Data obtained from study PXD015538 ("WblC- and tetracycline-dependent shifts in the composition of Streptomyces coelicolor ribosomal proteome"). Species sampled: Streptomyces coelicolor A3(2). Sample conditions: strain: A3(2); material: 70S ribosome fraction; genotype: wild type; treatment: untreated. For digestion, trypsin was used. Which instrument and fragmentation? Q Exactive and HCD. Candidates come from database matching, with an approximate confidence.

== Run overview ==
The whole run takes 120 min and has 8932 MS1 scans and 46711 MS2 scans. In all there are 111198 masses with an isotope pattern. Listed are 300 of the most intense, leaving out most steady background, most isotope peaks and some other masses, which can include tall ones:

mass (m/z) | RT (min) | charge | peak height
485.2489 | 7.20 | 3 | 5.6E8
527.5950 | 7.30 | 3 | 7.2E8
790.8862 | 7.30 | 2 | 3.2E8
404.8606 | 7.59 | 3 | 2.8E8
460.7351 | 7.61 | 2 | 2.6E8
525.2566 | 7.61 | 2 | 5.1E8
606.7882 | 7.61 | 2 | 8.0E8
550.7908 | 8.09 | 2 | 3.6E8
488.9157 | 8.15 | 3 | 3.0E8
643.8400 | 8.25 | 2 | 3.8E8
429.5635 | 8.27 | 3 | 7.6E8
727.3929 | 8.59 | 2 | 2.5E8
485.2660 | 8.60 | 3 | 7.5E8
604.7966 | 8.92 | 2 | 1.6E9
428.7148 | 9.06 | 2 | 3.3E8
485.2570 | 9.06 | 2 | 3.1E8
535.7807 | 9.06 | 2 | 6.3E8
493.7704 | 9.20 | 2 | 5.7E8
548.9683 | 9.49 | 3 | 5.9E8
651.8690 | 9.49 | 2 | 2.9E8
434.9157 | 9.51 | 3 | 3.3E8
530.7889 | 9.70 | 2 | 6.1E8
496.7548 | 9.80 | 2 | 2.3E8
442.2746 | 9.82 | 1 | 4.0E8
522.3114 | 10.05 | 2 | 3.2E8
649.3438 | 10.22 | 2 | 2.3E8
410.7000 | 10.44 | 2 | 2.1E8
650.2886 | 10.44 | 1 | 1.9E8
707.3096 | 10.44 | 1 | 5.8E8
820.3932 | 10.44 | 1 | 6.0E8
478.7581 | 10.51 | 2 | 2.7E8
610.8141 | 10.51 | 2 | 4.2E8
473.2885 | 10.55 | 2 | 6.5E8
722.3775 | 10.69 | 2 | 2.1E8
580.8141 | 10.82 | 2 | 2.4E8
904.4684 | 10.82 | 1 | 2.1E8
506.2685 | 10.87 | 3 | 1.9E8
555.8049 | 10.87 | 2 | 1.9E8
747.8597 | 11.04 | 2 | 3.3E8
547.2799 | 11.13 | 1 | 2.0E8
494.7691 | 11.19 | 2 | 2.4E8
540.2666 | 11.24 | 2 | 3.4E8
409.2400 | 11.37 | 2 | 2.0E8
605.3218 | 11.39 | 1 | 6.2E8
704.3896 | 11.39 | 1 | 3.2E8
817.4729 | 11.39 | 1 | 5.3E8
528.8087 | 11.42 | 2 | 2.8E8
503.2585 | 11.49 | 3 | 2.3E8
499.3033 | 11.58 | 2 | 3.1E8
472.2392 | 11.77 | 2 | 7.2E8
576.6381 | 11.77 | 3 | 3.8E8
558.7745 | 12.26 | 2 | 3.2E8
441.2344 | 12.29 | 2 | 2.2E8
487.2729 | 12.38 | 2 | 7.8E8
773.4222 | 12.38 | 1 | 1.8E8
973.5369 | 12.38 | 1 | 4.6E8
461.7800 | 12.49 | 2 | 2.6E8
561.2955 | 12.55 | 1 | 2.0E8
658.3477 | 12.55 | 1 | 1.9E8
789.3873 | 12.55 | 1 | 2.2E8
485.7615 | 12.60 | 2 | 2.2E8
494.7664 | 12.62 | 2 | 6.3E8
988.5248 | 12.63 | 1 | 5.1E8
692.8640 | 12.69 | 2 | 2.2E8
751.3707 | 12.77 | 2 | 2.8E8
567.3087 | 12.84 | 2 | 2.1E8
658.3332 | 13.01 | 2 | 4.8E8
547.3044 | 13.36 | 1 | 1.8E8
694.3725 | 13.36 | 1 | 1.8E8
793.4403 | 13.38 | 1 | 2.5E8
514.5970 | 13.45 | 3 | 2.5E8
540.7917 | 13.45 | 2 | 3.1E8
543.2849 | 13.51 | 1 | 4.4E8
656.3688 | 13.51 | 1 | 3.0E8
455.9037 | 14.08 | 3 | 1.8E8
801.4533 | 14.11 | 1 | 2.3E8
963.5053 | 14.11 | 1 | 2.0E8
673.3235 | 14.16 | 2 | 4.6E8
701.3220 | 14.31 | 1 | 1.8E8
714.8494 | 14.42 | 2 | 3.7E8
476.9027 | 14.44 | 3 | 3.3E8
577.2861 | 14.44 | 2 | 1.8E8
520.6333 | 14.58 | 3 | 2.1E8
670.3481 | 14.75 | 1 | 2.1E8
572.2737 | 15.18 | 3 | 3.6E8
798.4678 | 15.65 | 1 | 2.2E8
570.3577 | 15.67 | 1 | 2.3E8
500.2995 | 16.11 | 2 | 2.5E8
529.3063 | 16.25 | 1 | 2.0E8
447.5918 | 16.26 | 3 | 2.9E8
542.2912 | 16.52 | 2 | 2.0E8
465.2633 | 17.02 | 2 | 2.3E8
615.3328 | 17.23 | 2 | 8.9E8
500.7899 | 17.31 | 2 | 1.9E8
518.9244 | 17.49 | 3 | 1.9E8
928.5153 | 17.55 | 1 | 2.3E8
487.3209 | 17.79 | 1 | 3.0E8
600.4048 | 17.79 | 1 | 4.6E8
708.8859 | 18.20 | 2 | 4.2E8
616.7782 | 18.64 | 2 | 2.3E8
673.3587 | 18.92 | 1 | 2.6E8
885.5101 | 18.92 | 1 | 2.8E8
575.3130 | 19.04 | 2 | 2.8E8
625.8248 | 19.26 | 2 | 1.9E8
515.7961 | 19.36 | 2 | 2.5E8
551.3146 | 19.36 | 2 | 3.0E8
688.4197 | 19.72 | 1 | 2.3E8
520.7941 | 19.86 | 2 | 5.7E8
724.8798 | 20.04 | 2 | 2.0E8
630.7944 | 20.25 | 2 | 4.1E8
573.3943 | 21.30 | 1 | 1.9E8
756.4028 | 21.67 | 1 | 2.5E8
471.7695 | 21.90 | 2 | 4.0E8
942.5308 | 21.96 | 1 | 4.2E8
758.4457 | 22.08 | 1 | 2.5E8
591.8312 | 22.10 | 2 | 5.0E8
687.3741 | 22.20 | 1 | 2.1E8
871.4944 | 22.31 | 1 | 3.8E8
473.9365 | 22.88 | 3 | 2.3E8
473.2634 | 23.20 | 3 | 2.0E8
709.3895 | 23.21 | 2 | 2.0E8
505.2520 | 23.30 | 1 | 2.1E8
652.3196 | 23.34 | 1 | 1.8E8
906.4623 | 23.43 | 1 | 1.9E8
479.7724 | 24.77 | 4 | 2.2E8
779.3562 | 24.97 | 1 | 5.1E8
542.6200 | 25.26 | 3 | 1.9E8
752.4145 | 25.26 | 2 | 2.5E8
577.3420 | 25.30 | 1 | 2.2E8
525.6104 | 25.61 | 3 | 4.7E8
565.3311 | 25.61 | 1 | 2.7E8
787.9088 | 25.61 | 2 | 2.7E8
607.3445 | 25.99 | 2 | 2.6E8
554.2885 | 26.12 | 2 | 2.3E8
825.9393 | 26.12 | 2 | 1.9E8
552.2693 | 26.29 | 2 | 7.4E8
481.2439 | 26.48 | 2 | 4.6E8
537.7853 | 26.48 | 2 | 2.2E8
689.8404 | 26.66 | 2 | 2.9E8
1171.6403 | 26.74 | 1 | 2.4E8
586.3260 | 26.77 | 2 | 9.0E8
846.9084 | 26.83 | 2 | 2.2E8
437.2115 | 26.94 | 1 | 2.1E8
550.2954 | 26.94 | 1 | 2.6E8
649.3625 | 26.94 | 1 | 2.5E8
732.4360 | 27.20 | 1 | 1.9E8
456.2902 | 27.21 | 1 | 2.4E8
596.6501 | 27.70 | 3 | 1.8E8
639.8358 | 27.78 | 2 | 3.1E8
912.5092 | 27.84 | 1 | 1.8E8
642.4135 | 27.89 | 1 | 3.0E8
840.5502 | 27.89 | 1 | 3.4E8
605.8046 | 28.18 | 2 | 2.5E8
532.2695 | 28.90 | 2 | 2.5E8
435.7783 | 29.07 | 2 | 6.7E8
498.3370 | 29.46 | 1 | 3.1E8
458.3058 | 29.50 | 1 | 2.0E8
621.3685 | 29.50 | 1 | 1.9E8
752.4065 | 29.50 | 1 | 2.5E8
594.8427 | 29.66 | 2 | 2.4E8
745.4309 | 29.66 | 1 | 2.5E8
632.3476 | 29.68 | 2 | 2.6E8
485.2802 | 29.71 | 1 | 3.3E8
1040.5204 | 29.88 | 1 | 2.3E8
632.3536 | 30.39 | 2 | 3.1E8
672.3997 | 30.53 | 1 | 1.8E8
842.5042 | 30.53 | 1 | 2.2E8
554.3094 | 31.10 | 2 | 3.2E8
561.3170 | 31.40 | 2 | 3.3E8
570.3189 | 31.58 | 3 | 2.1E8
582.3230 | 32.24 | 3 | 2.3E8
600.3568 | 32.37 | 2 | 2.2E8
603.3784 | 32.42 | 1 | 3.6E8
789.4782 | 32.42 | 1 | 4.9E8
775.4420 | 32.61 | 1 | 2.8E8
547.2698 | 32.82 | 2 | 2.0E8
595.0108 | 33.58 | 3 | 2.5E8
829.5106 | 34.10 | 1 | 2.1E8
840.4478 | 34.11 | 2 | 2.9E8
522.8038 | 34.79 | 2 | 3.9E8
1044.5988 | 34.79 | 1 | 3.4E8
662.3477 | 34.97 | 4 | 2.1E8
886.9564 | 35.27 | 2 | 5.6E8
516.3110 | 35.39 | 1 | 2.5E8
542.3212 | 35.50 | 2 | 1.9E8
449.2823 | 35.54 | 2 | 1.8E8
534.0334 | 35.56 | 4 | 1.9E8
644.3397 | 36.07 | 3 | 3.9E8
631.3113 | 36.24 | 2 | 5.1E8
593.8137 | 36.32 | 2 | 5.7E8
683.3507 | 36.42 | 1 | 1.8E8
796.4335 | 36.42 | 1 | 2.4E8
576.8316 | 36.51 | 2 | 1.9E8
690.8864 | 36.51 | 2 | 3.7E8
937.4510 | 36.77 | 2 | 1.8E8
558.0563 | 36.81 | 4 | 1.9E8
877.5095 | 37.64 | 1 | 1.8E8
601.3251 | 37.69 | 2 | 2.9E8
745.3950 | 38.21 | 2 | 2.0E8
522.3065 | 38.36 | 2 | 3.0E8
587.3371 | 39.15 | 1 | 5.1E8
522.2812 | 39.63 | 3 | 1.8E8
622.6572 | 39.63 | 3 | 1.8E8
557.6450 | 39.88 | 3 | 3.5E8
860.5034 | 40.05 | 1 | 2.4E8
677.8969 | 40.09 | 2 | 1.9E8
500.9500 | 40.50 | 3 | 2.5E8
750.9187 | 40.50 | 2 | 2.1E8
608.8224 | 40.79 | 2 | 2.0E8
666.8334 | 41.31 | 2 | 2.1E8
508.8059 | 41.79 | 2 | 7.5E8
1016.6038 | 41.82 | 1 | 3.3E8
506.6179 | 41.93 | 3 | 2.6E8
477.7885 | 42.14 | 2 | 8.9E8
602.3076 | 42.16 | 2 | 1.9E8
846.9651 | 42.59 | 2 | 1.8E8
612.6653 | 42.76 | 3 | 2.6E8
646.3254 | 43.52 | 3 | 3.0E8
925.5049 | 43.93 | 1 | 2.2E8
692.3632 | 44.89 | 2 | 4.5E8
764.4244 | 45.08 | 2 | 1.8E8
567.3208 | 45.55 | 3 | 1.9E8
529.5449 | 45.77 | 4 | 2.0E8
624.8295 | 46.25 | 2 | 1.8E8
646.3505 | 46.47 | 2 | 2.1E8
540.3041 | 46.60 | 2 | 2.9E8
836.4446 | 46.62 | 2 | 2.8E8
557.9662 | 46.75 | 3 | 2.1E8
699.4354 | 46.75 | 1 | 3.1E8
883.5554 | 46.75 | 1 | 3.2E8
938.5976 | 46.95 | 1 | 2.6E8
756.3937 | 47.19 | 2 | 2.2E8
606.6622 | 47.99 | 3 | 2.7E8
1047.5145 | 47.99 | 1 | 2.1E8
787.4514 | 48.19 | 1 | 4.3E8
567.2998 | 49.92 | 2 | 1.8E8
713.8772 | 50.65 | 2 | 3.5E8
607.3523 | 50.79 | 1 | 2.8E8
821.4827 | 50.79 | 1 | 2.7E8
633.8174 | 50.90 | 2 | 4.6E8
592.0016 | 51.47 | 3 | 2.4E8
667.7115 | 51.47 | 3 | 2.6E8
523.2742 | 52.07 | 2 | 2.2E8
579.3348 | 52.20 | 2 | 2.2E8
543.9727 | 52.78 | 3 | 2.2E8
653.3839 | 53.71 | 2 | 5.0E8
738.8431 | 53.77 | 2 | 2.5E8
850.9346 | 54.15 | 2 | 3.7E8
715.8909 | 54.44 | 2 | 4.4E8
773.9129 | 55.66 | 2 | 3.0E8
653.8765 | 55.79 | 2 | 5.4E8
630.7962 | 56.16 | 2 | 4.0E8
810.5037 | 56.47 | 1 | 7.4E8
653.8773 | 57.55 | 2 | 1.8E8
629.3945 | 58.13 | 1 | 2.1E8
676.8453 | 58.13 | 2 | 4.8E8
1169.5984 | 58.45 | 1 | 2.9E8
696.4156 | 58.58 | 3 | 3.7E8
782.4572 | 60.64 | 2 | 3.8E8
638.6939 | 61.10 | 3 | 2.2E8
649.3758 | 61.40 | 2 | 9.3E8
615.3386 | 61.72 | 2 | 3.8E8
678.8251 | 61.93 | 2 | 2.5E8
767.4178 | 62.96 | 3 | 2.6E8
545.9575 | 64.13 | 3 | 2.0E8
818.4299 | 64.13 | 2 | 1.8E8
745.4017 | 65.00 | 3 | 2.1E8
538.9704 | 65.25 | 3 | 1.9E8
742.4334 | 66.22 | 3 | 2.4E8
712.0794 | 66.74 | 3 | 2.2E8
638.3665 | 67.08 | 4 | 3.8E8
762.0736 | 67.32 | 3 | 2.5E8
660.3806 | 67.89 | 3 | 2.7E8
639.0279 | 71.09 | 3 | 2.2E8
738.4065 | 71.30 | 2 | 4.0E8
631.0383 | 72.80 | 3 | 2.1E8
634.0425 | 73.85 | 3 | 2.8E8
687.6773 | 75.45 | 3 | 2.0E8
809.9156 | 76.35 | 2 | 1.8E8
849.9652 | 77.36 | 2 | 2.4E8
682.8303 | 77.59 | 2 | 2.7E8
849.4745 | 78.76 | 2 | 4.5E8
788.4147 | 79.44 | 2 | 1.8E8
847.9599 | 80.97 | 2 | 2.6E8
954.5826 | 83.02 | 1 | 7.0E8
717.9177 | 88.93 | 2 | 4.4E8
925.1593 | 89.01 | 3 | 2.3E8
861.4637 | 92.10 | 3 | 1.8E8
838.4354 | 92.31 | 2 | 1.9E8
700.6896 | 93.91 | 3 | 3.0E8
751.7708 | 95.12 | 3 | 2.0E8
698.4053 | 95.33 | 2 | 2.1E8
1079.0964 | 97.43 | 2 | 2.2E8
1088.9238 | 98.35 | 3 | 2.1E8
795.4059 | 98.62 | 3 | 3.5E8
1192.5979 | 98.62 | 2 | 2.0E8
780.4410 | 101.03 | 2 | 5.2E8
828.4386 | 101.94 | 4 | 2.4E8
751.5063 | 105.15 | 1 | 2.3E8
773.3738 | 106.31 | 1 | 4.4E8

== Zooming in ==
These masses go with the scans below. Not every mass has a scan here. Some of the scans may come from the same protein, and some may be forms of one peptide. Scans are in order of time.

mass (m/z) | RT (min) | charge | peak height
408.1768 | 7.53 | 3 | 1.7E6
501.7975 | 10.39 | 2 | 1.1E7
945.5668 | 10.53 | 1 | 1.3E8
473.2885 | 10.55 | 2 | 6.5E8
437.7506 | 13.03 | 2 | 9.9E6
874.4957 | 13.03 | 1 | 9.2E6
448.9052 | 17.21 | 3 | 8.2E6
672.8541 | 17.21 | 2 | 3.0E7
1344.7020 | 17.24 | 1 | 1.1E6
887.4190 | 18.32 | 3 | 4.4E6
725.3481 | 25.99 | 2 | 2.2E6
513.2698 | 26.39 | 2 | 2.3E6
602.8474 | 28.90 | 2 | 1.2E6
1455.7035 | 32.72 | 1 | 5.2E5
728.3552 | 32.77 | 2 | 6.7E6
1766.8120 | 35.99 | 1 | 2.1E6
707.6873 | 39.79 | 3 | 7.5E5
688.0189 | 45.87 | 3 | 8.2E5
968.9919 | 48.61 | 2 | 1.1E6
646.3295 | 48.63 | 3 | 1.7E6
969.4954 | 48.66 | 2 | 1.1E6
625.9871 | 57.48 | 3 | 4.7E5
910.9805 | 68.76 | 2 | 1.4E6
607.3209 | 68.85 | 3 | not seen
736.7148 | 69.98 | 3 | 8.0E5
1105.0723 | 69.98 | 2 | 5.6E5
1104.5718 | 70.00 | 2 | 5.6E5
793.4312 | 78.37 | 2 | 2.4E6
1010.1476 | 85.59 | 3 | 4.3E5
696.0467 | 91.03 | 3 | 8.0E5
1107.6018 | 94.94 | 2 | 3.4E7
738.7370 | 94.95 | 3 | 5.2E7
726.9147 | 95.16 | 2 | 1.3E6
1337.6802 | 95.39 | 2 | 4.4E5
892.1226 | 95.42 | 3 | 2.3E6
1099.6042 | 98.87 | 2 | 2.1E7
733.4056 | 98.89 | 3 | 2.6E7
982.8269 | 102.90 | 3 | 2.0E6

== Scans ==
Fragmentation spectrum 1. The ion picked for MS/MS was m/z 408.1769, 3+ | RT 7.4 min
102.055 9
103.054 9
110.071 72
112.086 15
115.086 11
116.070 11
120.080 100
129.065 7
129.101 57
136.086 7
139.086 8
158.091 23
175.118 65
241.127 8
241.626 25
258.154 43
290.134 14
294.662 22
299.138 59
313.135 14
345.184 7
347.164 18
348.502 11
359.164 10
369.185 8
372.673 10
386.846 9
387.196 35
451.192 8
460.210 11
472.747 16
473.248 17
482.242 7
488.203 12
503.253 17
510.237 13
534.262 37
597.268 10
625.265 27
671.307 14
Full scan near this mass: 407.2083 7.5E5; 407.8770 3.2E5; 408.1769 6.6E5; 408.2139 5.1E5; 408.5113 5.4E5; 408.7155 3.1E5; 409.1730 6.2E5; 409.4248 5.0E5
Fragment annotation:
y1+ 175.118
y3+ 451.192
b3+ 359.164
b4+ 488.203
b5+ 625.265
b5++ 313.135
y1-NH3+ 158.091
y2-CH4SO+ 258.154
y3-CH4SO+ 387.196
y4-CH4SO+ 534.262
a4+ 460.210
a5+ 597.268
p-CH4SO+++ 386.846
internal SREH 510.237
Imm-E 102.055
Imm-H 110.071
Imm-R-NH3 112.086
Imm-F 120.080
Leading candidate: DSREHFEM[+15.9949]R
Reliability: 95%
Other candidates: nothing close

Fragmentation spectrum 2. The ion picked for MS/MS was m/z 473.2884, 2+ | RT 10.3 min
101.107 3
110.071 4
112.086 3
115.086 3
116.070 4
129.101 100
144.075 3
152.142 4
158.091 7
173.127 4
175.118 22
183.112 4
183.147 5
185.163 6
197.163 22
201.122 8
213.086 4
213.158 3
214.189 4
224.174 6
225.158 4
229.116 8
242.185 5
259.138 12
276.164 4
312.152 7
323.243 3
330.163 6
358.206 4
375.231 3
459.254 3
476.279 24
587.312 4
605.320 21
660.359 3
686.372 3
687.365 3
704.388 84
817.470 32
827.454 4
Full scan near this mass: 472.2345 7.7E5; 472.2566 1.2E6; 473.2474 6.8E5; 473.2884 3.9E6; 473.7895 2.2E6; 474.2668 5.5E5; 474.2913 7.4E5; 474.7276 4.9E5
Fragment annotation:
y1+ 175.118
y2+ 276.164
y3+ 375.231
y4+ 476.279
y5+ 605.320
y6+ 704.388
y7+ 817.470
b2+ 242.185
y1-NH3+ 158.091
y2-NH3+ 259.138
y3-NH3+ 358.206
y4-NH3+ 459.254
y5-H2O+ 587.312
y6-H2O+ 686.372
y6-NH3+ 687.365
b2-H2O+ 224.174
b2-NH3+ 225.158
b3-H2O+ 323.243
a1+ 101.107
a2+ 214.189
internal TV-CO 173.127
internal TV-H2O 183.112
internal IV-CO 185.163
internal TV 201.122
internal IV 213.158
internal VE 229.116
internal VET-H2O 312.152
internal VET 330.163
Imm-R-NH3 112.086
Leading candidate: KIVETVTR
Reliability: 99%
Other candidates: nothing close

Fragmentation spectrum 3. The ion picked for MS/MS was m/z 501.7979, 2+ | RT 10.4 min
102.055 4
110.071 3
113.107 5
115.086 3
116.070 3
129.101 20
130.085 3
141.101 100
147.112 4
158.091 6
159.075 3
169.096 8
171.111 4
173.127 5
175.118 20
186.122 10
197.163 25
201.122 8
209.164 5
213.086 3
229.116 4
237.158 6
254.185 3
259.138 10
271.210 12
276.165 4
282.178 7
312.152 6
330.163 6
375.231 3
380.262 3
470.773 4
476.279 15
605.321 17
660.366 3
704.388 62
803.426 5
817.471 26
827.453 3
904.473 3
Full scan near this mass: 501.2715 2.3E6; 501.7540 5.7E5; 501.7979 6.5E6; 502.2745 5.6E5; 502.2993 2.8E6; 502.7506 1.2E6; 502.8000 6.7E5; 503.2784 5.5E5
Compared with scan 2, this peptide measures about 57.02 Da heavier. Recurring here: that scan's y1+, y2+, y3+, y4+, y5+, y6+ and y7+.
Fragment annotation:
y1+ 175.118
y2+ 276.165
y3+ 375.231
y4+ 476.279
y5+ 605.321
y6+ 704.388
y7+ 817.471
b1+ 186.122
y1-NH3+ 158.091
y2-NH3+ 259.138
b2-NH3+ 282.178
b3-H2O+ 380.262
a2+ 271.210
internal TV-CO 173.127
internal TV 201.122
internal VE 229.116
internal VET-H2O 312.152
internal VET 330.163
Imm-E 102.055
Leading candidate: [+57.0215]-KIVETVTR
Reliability: 80%
Other candidates: K[+57.0215]IVETVTR (10%)
The fragments leave the site open.

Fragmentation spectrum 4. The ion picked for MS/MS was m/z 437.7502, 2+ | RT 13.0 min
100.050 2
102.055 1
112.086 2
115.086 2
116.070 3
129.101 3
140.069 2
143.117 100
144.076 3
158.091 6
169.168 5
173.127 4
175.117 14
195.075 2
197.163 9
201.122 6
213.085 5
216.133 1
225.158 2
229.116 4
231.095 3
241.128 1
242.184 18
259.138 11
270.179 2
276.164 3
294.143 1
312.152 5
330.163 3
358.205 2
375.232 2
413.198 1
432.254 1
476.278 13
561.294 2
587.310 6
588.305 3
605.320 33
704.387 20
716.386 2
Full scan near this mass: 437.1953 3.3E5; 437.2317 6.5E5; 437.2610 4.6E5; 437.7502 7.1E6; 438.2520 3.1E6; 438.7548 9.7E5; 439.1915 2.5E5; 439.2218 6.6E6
Relative to scan 2, the neutral mass is about 71.08 Da lighter. Recurring here: that scan's y1+, y2+, y3+, y4+, y5+ and y6+.
Fragment annotation:
y1+ 175.117
y2+ 276.164
y3+ 375.232
y4+ 476.278
y5+ 605.320
y6+ 704.387
b2+ 270.179
y1-NH3+ 158.091
y2-NH3+ 259.138
y3-NH3+ 358.205
y5-H2O+ 587.310
a1+ 143.117
a2+ 242.184
internal TV-CO 173.127
internal TV 201.122
internal ET-H2O 213.085
internal VE 229.116
internal ET 231.095
internal VET-H2O 312.152
internal VET 330.163
Imm-E 102.055
Imm-R-NH3 112.086
Leading candidate: [+57.0215]-IVETVTR
Reliability: 90%
Other candidates: nothing close

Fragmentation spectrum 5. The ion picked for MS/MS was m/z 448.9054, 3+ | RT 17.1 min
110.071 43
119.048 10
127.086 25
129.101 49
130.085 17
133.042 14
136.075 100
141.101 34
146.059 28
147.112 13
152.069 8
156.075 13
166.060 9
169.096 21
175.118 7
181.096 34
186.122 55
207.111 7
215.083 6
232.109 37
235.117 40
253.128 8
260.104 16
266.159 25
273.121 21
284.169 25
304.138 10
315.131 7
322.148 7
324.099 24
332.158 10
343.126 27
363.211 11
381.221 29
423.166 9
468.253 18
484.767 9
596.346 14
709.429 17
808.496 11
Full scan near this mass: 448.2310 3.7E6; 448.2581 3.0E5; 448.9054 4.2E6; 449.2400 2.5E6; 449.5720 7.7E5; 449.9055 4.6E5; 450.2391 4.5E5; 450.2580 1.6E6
Fragment annotation:
y1+ 147.112
y2+ 284.169
y3+ 381.221
y4+ 468.253
y5+ 596.346
y6+ 709.429
y7+ 808.496
y8++ 484.767
y1-H2O+ 129.101
y1-NH3+ 130.085
y2-H2O+ 266.159
y3-H2O+ 363.211
a2+ 186.122
internal C[+57.0215]V-CO 232.109
internal PH 235.117
internal C[+57.0215]V 260.104
internal SPH-H2O 304.138
internal SPH 322.148
internal YC[+57.0215] 324.099
internal VYC[+57.0215] 423.166
Imm-H 110.071
Imm-C(cam) 133.042
Imm-Y 136.075
Leading candidate: NVYC[+57.0215]VIKSPHK
Reliability: 99%
Other candidates: nothing close

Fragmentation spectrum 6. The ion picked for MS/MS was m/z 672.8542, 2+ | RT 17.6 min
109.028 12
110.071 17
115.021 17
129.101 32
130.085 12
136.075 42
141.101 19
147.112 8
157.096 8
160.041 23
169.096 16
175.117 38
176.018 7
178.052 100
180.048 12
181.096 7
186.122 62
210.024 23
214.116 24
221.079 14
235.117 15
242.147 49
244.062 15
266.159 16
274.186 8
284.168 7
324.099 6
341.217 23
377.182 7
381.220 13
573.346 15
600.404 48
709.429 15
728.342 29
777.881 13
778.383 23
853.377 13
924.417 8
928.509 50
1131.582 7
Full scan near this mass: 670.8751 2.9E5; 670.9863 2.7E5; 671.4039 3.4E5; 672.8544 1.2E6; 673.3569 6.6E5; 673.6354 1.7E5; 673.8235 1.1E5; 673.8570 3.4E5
Same neutral mass as scan 5, at another charge and at about the same time. The peaks in common include that scan's y1+, y2+, y3+ and y6+.
Fragment annotation:
y1+ 147.112
y2+ 284.168
y3+ 381.220
y6+ 709.429
y9+ 1131.582
b2+ 214.116
b3+ 377.182
y1-H2O+ 129.101
y1-NH3+ 130.085
y2-H2O+ 266.159
a2+ 186.122
Imm-H 110.071
Imm-Y 136.075
Leading candidate: NVYC[+57.0215]VIKSPHK
Reliability: 99%
Other candidates: nothing close

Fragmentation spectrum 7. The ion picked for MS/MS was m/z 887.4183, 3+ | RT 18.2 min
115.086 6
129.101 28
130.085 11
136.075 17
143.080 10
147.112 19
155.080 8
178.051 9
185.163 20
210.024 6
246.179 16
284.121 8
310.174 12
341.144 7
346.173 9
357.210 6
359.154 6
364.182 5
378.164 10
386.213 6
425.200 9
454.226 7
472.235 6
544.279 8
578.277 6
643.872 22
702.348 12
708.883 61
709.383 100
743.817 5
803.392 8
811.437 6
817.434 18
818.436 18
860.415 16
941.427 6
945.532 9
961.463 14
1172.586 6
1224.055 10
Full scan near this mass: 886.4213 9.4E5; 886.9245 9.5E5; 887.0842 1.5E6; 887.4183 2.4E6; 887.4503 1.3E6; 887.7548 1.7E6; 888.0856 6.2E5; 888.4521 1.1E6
Fragment annotation:
y4+ 386.213
y6+ 544.279
y8+ 702.348
y9+ 803.392
y10+ 860.415
y11+ 961.463
y26++ 1224.055
a2+ 185.163
Leading candidate: VIPGETVGREDTGTGNDTGTGTGTGPRG selected as M+1
Reliability: 90%
Other candidates: nothing close

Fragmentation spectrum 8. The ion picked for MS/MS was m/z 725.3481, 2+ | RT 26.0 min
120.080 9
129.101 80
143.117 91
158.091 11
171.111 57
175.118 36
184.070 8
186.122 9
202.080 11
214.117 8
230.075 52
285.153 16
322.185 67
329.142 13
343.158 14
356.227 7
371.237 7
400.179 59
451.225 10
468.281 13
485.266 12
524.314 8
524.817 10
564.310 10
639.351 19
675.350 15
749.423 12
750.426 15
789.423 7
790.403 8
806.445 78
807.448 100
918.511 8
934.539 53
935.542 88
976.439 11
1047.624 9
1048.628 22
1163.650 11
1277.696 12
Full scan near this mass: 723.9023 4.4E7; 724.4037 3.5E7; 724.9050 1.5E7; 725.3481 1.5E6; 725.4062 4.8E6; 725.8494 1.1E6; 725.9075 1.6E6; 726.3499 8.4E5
Fragment annotation:
y1+ 175.118
y5+ 675.350
y8+ 976.439
y1-NH3+ 158.091
Imm-F 120.080
Leading candidate: TTTAVADDFPQQR
Reliability: 90%
Other candidates: nothing close

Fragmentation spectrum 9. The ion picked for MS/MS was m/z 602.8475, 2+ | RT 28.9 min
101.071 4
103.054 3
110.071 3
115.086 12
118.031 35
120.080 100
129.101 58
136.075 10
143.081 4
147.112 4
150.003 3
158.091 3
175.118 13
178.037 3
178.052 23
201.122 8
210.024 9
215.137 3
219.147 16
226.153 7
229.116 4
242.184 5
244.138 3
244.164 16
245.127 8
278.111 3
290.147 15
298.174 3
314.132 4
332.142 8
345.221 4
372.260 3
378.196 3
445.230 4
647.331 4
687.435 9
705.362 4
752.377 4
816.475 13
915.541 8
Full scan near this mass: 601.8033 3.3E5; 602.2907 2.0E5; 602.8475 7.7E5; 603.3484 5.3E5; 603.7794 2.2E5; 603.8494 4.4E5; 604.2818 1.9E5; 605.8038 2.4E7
Fragment annotation:
y1+ 147.112
y2+ 244.164
y3+ 372.260
y6+ 687.435
y7+ 816.475
y8+ 915.541
b2+ 143.081
b3+ 290.147
y1-H2O+ 129.101
y2-H2O+ 226.153
a2+ 115.086
internal VE-CO 201.122
internal TL 215.137
internal VE 229.116
internal LK 242.184
internal ETT-H2O 314.132
internal ETT 332.142
Imm-F 120.080
Leading candidate: AAFVETTLKPK
Reliability: 99%
Other candidates: nothing close

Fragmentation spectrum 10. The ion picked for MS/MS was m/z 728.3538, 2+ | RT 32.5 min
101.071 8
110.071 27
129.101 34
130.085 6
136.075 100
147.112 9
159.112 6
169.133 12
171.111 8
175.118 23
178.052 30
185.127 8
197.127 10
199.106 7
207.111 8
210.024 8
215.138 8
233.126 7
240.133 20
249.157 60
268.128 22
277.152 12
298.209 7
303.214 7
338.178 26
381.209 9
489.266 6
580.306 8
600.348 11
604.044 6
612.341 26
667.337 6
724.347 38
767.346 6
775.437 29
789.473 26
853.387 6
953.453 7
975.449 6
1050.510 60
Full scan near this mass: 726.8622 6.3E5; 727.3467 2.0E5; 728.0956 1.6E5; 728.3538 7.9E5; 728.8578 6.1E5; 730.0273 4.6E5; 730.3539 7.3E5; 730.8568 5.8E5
Fragment annotation:
y1+ 175.118
y2+ 338.178
y4+ 580.306
y5+ 667.337
y6+ 724.347
y8+ 953.453
y9+ 1050.510
b2+ 277.152
a2+ 249.157
internal PT-CO 171.111
internal PT 199.106
Imm-Q 101.071
Imm-Y 136.075
Leading candidate: LYEPTQGSIEYR
Reliability: 99%
Other candidates: nothing close

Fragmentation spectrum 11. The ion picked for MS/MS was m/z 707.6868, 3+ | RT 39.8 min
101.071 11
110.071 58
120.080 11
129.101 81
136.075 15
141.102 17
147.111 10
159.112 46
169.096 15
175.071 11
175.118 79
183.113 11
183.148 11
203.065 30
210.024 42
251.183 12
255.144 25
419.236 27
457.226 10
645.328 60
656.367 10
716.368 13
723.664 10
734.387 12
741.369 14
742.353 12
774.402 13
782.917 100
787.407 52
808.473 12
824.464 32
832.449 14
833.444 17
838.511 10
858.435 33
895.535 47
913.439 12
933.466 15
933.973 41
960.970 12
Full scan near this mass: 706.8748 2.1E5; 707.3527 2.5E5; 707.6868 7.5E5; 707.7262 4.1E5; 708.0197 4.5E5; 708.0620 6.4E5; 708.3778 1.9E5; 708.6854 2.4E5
Fragment annotation:
y1+ 175.118
y3+ 419.236
y5+ 645.328
y6+ 716.368
y7+ 787.407
y8+ 858.435
y2-NH3+ 255.144
b2-H2O+ 169.096
a2+ 159.112
Imm-Q 101.071
Imm-H 110.071
Imm-F 120.080
Leading candidate: SVQSHPAAQQDLAAAPEFPR selected as M+1
Reliability: 90%
Other candidates: nothing close

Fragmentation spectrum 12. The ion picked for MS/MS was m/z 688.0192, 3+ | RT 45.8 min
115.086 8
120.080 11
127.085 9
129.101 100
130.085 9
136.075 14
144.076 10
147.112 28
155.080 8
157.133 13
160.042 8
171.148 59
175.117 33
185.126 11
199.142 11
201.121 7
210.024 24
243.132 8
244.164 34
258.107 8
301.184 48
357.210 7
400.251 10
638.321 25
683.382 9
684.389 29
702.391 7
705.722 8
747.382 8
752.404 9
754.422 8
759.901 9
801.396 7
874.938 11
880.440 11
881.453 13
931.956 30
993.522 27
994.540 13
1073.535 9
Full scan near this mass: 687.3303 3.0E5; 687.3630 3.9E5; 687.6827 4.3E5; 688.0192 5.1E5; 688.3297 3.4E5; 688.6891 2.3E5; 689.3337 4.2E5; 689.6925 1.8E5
Fragment annotation:
y1+ 147.112
y2+ 244.164
y3+ 301.184
y4+ 400.251
y17++ 931.956
b2+ 199.142
y1-H2O+ 129.101
y1-NH3+ 130.085
a2+ 171.148
Imm-Y 136.075
Leading candidate: VVDTEYELGRDDVAVVGPK selected as M+1
Reliability: 90%
Other candidates: nothing close

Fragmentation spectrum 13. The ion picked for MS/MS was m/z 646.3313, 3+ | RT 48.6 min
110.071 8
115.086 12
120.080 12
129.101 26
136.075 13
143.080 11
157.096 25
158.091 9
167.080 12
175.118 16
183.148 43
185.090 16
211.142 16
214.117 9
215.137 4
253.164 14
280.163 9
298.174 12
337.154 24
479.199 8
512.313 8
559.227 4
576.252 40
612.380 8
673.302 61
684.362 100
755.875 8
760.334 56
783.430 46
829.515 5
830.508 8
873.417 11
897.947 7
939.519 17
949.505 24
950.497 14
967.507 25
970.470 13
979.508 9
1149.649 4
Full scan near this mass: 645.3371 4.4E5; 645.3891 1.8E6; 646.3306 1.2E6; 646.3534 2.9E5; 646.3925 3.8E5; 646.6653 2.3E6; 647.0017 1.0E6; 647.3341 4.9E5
Fragment annotation:
y1+ 175.118
y4+ 479.199
y5+ 576.252
y6+ 673.302
y6++ 337.154
y7+ 760.334
y8+ 873.417
y9+ 970.470
b4+ 512.313
b6+ 684.362
b7+ 783.430
b9+ 967.507
y1-NH3+ 158.091
y5-NH3+ 559.227
b2-NH3+ 253.164
b9-H2O+ 949.505
a9+ 939.519
internal PS-CO 157.096
internal PS-H2O 167.080
internal PI-CO 183.148
internal PS 185.090
internal PI 211.142
internal SPI-H2O 280.163
internal SPI 298.174
Leading candidate: IRLEGDVPSPISPPSGC[+57.0215]R
Reliability: 99%
Other candidates: nothing close

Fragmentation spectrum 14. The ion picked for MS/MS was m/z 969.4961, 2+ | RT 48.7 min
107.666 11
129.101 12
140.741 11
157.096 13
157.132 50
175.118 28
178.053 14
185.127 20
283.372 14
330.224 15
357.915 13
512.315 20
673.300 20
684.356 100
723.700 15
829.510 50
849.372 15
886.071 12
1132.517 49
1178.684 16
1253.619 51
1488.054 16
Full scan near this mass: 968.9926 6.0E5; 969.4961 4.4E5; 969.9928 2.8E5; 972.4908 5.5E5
Fragment annotation:
y1+ 175.118
y6+ 673.300
y12+ 1253.619
b4+ 512.315
b6+ 684.356
Leading candidate: IRLEGDVPSPISPPSGC[+57.0215]R selected as M+1
Reliability: 60%
Other candidates: nothing close

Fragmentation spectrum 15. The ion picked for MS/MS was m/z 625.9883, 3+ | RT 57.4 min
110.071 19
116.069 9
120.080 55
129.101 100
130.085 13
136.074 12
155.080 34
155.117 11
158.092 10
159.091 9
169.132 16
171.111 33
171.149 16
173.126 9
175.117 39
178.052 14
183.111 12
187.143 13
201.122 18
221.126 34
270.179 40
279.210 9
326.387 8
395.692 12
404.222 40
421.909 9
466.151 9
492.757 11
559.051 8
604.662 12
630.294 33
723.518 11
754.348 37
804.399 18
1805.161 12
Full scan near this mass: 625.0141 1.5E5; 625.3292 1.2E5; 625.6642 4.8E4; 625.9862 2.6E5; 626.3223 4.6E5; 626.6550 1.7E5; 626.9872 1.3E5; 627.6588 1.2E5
Fragment annotation:
y1+ 175.117
y3+ 404.222
y6++ 395.692
y11++ 630.294
y13++ 754.348
b2+ 171.111
b3+ 270.179
y1-NH3+ 158.092
internal PG 155.080
internal VT-CO 173.126
internal VT-H2O 183.111
internal VT 201.122
Imm-F 120.080
Leading candidate: IGVVTFPGSLDDRDTQR
Reliability: 90%
Other candidates: nothing close

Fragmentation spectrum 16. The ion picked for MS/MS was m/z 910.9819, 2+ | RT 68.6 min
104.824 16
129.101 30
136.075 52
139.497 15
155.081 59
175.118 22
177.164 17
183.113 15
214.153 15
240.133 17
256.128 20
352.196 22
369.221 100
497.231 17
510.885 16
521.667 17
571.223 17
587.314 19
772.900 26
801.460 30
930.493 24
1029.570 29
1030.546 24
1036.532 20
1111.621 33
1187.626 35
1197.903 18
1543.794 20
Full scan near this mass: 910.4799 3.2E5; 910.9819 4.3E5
Fragment annotation:
y1+ 175.118
y3+ 369.221
y5+ 587.314
y7+ 801.460
y8+ 930.493
y9+ 1029.570
y11+ 1187.626
y15+ 1543.794
y3-NH3+ 352.196
internal PG 155.081
internal PGT 256.128
Imm-Y 136.075
Leading candidate: LYPGTTGTVELTFAPPR selected as M+1
Reliability: 90%
Other candidates: nothing close

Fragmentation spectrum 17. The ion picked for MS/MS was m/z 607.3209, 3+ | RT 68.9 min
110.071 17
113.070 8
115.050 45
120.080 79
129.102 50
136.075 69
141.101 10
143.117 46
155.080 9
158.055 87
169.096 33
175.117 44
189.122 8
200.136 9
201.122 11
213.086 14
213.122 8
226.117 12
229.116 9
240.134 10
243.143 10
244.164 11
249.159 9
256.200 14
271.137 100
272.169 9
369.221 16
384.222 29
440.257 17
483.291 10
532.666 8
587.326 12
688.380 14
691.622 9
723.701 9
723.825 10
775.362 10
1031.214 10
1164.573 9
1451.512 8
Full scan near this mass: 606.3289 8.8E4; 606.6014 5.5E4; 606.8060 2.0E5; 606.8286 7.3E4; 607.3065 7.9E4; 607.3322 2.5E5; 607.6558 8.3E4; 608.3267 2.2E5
Fragment annotation:
y1+ 175.117
y2+ 272.169
y3+ 369.221
y4+ 440.257
y5+ 587.326
y6+ 688.380
a2+ 249.159
Imm-F 120.080
Imm-Y 136.075
Leading candidate: LYPGTTGTVELTFAPPR
Reliability: 90%
Other candidates: nothing close

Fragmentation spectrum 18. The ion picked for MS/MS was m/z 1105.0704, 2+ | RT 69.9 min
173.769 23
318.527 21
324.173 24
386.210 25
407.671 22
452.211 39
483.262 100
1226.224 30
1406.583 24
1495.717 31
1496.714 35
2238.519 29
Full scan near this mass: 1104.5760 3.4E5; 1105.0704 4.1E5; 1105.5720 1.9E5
Fragment annotation:
y5+ 483.262
y15+ 1495.717
b4+ 386.210
y15+ iso1 1496.714
Leading candidate: QTVGTIISGPMEINGINPPGGR selected as M+1
Reliability: 55%
Other candidates: nothing close

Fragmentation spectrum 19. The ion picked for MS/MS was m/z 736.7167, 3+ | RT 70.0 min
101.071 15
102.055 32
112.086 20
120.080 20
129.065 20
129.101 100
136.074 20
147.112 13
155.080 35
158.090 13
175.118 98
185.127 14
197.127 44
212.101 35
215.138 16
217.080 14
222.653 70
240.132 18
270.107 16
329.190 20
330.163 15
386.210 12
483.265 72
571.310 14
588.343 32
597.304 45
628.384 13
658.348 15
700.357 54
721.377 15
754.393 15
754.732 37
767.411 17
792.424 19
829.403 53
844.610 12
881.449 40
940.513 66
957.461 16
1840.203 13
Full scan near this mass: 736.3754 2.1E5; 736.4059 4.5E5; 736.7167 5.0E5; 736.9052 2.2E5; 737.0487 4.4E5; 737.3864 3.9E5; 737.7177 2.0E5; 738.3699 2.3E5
Fragment annotation:
y1+ 175.118
y4+ 386.210
y5+ 483.265
y6+ 597.304
y8+ 767.411
y9+ 881.449
y1-NH3+ 158.090
b2-H2O+ 212.101
a1+ 101.071
Imm-E 102.055
Imm-R-NH3 112.086
Leading candidate: QTVGTIISGPMEINGINPPGGR
Reliability: 90%
Other candidates: nothing close

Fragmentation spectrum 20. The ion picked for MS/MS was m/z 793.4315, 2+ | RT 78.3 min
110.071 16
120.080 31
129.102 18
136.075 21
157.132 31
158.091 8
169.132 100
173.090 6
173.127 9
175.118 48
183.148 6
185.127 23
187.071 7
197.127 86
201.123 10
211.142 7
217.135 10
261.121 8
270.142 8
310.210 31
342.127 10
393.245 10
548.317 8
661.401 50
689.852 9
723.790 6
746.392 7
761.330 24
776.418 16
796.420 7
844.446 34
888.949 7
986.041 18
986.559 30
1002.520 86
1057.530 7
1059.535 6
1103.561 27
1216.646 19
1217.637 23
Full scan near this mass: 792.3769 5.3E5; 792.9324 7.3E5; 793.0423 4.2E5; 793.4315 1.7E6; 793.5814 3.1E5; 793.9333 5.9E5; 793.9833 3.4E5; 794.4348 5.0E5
Fragment annotation:
y1+ 175.118
y4+ 548.317
y5+ 661.401
y6+ 776.418
y8+ 1002.520
y9+ 1103.561
y10+ 1216.646
b2+ 173.090
b3+ 270.142
y1-NH3+ 158.091
internal PVL 310.210
internal PED 342.127
Imm-Y 136.075
Leading candidate: TAPVLTPEDLPYLR selected as M+1
Reliability: 99%
Other candidates: nothing close

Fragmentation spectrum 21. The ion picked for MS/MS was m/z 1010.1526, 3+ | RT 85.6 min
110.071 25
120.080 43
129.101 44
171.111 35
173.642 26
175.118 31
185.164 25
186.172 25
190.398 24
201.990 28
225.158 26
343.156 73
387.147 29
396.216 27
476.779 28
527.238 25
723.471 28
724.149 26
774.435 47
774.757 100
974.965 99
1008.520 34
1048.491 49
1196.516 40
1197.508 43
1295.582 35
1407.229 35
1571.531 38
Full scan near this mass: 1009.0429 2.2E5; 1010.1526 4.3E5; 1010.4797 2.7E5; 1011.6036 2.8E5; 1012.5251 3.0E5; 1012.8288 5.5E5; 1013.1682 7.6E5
Fragment annotation:
y1+ 175.118
y12+ 1196.516
y13+ 1295.582
y20++ 974.965
y21++ 1048.491
b2+ 171.111
b4+ 343.156
internal DGVD 387.147
Imm-F 120.080
Leading candidate: AVDGVDFEVFPGESLGLVGESGC[+57.0215]GKSTTGR selected as M+1
Reliability: 60%
Other candidates: nothing close

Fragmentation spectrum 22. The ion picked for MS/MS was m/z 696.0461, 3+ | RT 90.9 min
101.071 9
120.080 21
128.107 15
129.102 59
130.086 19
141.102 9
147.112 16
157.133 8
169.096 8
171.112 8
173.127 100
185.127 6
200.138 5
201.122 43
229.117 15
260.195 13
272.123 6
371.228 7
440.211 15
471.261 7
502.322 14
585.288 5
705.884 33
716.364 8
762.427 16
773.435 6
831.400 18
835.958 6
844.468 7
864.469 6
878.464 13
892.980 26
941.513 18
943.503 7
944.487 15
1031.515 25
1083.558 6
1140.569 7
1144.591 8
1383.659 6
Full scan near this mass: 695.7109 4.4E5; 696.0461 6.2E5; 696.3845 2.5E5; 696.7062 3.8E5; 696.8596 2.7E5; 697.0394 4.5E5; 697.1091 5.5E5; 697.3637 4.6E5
Fragment annotation:
y1+ 147.112
y2+ 260.195
y4+ 502.322
y7+ 773.435
y8+ 844.468
y9+ 941.513
y9++ 471.261
b2+ 201.122
b9+ 1031.515
b10+ 1144.591
y1-H2O+ 129.102
y1-NH3+ 130.086
y3-H2O+ 371.228
a2+ 173.127
internal PA-CO 141.102
internal PA 169.096
internal LD 229.117
internal GVD 272.123
internal PAGVD 440.211
Leading candidate: TVDSLMRLDLPAGVDIEIK selected as M+1
Reliability: 90%
Other candidates: nothing close

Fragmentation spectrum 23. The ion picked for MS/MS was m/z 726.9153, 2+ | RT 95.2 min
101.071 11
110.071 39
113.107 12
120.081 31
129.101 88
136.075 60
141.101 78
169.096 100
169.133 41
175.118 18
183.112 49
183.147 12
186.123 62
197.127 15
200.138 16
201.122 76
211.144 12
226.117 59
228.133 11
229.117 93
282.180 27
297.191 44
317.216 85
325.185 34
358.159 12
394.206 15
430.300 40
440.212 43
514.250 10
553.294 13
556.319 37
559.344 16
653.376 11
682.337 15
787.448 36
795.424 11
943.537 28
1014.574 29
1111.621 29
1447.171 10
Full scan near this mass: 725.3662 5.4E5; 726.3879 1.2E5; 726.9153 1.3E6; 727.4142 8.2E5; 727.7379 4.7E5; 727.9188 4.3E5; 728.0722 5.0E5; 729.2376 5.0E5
Fragment annotation:
y2+ 317.216
y3+ 430.300
y4+ 559.344
y6+ 787.448
y8+ 943.537
y9+ 1014.574
y10+ 1111.621
y10++ 556.319
b2+ 229.117
a2+ 201.122
internal PAG 226.117
internal AGV 228.133
internal LPA 282.180
internal PAGV 325.185
internal DIE 358.159
internal PAGVD 440.212
internal PAGVDI 553.294
Leading candidate: LDLPAGVDIEIK[+57.0215]L
Reliability: 75%
Other candidates: nothing close

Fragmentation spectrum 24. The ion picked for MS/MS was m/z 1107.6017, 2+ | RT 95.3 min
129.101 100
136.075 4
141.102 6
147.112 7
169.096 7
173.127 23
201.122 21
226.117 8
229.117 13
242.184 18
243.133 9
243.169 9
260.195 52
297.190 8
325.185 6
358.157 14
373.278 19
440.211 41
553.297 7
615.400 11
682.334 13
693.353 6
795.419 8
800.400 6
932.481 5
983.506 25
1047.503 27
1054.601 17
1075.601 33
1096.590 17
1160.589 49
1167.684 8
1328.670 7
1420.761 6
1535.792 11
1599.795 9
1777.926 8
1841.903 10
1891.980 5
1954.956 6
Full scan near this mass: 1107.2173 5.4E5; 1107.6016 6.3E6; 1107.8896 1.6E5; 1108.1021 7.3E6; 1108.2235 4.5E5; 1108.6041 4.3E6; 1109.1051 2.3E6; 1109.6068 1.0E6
Fragment annotation:
y2+ 260.195
y3+ 373.278
y5+ 615.400
y10+ 1054.601
y11+ 1167.684
b2+ 201.122
b8+ 932.481
b9+ 1047.503
b10+ 1160.589
b12+ 1328.670
b13++ 693.353
b15+ 1599.795
b15++ 800.400
b17+ 1841.903
y2-H2O+ 242.184
y2-NH3+ 243.169
b9-CH4SO+ 983.506
b10-CH4SO+ 1096.590
b14-CH4SO+ 1420.761
b15-CH4SO+ 1535.792
b17-CH4SO+ 1777.926
a2+ 173.127
p-CH4SO++ 1075.601
internal PA-CO 141.102
internal PA 169.096
internal PAG 226.117
internal LD 229.117
internal IE 243.133
internal PAGV 325.185
internal DIE 358.157
internal PAGVD 440.211
internal PAGVDI 553.297
Leading candidate: TVDSLM[+15.9949]RLDLPAGVDIEIKL
Reliability: 90%
Other candidates: nothing close

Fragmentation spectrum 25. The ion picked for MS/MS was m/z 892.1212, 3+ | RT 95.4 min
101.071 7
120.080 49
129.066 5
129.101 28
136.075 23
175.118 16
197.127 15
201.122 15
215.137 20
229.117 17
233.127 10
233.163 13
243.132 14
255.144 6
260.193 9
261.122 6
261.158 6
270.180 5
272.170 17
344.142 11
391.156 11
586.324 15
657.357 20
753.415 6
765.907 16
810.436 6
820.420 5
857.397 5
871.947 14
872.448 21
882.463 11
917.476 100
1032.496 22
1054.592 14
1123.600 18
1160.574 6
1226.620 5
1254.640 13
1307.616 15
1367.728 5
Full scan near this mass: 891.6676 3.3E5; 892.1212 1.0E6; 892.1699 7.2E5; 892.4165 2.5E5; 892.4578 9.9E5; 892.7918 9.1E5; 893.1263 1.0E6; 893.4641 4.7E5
Fragment annotation:
y1+ 175.118
y2+ 272.170
y5+ 586.324
y6+ 657.357
y7+ 820.420
y8+ 917.476
y9+ 1032.496
y10+ 1160.574
y11+ 1307.616
b2+ 243.132
b7+ 753.415
b8+ 882.463
b10+ 1123.600
b11+ 1254.640
b12+ 1367.728
y2-NH3+ 255.144
a2+ 215.137
internal PV 197.127
internal SL 201.122
internal PY-CO 233.127
internal IF-CO 233.163
internal PY 261.122
internal IF 261.158
internal FQD 391.156
Imm-Q 101.071
Imm-F 120.080
Imm-Y 136.075
Leading candidate: ELAPVRSEIQMIFQDPYASLNPR
Reliability: 99%
Other candidates: nothing close

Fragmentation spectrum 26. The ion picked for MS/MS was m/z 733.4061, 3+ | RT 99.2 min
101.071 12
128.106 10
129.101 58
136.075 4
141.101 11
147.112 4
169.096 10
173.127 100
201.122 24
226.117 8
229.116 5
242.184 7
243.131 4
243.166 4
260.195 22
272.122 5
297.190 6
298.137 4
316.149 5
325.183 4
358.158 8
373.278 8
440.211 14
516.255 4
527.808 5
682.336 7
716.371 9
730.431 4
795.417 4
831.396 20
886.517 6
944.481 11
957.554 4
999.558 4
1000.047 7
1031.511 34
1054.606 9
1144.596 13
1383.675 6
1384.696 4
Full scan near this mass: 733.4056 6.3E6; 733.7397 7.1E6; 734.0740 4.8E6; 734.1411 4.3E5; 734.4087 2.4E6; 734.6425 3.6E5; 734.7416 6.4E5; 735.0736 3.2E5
Against scan 24, the neutral mass is about 15.99 Da lighter. Shared peaks include scan 24's b2+, y2+, y3+ and y10+. Moved by the same mass: that scan's b9+ to 1031.511, b10+ to 1144.596.
Fragment annotation:
y2+ 260.195
y3+ 373.278
y6+ 730.431
y8+ 886.517
y9+ 957.554
y10+ 1054.606
y10++ 527.808
b2+ 201.122
b3+ 316.149
b9+ 1031.511
b9++ 516.255
b10+ 1144.596
y2-H2O+ 242.184
y2-NH3+ 243.166
b3-H2O+ 298.137
a2+ 173.127
internal PA-CO 141.101
internal PA 169.096
internal PAG 226.117
internal LD 229.116
internal IE 243.131
internal GVD 272.122
internal PAGV 325.183
internal DIE 358.158
internal PAGVD 440.211
Leading candidate: TVDSLMRLDLPAGVDIEIKL
Reliability: 90%
Other candidates: nothing close

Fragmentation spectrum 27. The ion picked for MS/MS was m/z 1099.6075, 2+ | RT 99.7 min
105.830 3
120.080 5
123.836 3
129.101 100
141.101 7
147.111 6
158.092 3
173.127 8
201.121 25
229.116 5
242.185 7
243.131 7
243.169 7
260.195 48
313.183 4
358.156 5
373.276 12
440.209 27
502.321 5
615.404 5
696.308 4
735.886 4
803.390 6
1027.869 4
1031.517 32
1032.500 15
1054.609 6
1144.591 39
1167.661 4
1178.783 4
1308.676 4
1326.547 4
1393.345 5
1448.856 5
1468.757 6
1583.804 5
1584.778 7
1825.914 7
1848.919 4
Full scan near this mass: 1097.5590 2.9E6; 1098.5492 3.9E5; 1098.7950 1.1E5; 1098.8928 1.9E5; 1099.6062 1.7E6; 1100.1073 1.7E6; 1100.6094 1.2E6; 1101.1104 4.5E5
The same neutral mass as scan 26, at another charge. The peaks in common include that scan's b2+, b9+, b10+, y2+, y3+ and y10+.
Fragment annotation:
y2+ 260.195
y3+ 373.276
y4+ 502.321
y5+ 615.404
y10+ 1054.609
b2+ 201.121
b7+ 803.390
b9+ 1031.517
b10+ 1144.591
b14+ 1468.757
b15+ 1583.804
b17+ 1825.914
y2-H2O+ 242.185
y2-NH3+ 243.169
a2+ 173.127
internal LD 229.116
internal IE 243.131
internal DIE 358.156
internal PAGVD 440.209
Leading candidate: TVDSLMRLDLPAGVDIEIKL
Reliability: 90%
Other candidates: nothing close

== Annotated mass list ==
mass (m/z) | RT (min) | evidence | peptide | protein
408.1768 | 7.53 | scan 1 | DSREHFEM[+15.9949]R | rpsJ
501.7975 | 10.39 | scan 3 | [+57.0215]-KIVETVTR (site uncertain) | rpsJ
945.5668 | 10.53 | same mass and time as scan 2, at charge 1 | KIVETVTR | rpsJ
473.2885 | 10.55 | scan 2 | KIVETVTR | rpsJ
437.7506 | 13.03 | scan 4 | [+57.0215]-IVETVTR | rpsJ
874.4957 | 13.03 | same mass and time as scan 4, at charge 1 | [+57.0215]-IVETVTR | rpsJ
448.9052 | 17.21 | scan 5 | NVYC[+57.0215]VIKSPHK | rpsJ
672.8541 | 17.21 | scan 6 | NVYC[+57.0215]VIKSPHK | rpsJ
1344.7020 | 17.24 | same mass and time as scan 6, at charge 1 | NVYC[+57.0215]VIKSPHK | rpsJ
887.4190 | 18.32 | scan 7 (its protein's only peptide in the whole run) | VIPGETVGREDTGTGNDTGTGTGTGPRG selected as M+1 | Translocase protein (Q9F2L3) (rests on one peptide)
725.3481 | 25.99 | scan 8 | TTTAVADDFPQQR | bldKE
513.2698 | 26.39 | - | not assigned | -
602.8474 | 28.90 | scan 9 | AAFVETTLKPK | Hydrolytic protein (Q9L0N3)
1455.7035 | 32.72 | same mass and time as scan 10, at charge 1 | LYEPTQGSIEYR | bldKE
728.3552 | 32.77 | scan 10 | LYEPTQGSIEYR | bldKE
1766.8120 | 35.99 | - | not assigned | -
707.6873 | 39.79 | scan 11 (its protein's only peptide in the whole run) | SVQSHPAAQQDLAAAPEFPR selected as M+1 | Integral membrane regulatory protein (Q9KZL1) (rests on one peptide)
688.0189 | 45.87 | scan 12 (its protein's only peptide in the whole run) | VVDTEYELGRDDVAVVGPK selected as M+1 | Integral membrane regulatory protein (Q9KZL1) (rests on one peptide)
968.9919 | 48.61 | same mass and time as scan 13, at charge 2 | IRLEGDVPSPISPPSGC[+57.0215]R | bldKE
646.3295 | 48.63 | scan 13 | IRLEGDVPSPISPPSGC[+57.0215]R | bldKE
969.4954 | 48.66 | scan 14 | IRLEGDVPSPISPPSGC[+57.0215]R selected as M+1 (uncertain) | bldKE, if the peptide is right
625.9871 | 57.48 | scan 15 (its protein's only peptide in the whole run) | IGVVTFPGSLDDRDTQR | purQ (rests on one peptide)
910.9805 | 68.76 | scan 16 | LYPGTTGTVELTFAPPR selected as M+1 | Hydrolytic protein (Q9L0N3)
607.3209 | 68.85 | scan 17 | LYPGTTGTVELTFAPPR | Hydrolytic protein (Q9L0N3)
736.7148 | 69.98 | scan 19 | QTVGTIISGPMEINGINPPGGR | bldKE
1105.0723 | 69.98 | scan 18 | QTVGTIISGPMEINGINPPGGR selected as M+1 (uncertain) | bldKE, if the peptide is right
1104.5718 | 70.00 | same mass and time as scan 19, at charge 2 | QTVGTIISGPMEINGINPPGGR | bldKE
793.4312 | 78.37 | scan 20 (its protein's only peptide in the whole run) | TAPVLTPEDLPYLR selected as M+1 | Integral membrane regulatory protein (Q9KZL1) (rests on one peptide)
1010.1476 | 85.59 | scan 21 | AVDGVDFEVFPGESLGLVGESGC[+57.0215]GKSTTGR selected as M+1 (uncertain) | bldKE, if the peptide is right
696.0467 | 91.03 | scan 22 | TVDSLMRLDLPAGVDIEIK selected as M+1 | rpsJ
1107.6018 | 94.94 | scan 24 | TVDSLM[+15.9949]RLDLPAGVDIEIKL | rpsJ
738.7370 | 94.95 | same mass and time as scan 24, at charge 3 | TVDSLM[+15.9949]RLDLPAGVDIEIKL | rpsJ
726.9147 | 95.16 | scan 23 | LDLPAGVDIEIK[+57.0215]L (uncertain) | rpsJ, if the peptide is right
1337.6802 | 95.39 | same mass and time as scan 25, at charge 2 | ELAPVRSEIQMIFQDPYASLNPR | bldKE
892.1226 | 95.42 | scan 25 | ELAPVRSEIQMIFQDPYASLNPR | bldKE
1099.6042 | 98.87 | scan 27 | TVDSLMRLDLPAGVDIEIKL | rpsJ
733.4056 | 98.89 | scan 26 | TVDSLMRLDLPAGVDIEIKL | rpsJ
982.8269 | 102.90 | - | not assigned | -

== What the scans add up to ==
- Scans 1, 2, 3, 4, 5, 6, 22, 24, 26 and 27: 6 peptides of Small ribosomal subunit protein uS10 (rpsJ, P66337). These scans cover residues 24-31, 47-57, 60-68 and 83-102 of its 102 residues. Scan 23 may belong here too.
- Scans 8, 10, 13, 19 and 25: 5 peptides of Peptide transport system ATP-binding subunit (bldKE, Q8CJS2). These scans cover residues 7-19, 87-98, 109-153 and 294-311 of its 381 residues. Scans 14, 18 and 21 may belong here too.
- Scans 9, 16 and 17: 2 peptides of Hydrolytic protein (SCO4258, Q9L0N3). These scans cover residues 57-73 and 170-180 of its 485 residues.
- Scans 11, 12 and 20: 3 peptides of Integral membrane regulatory protein (SCO3033, Q9KZL1). These scans cover residues 2-21, 97-110 and 161-179 of its 1268 residues.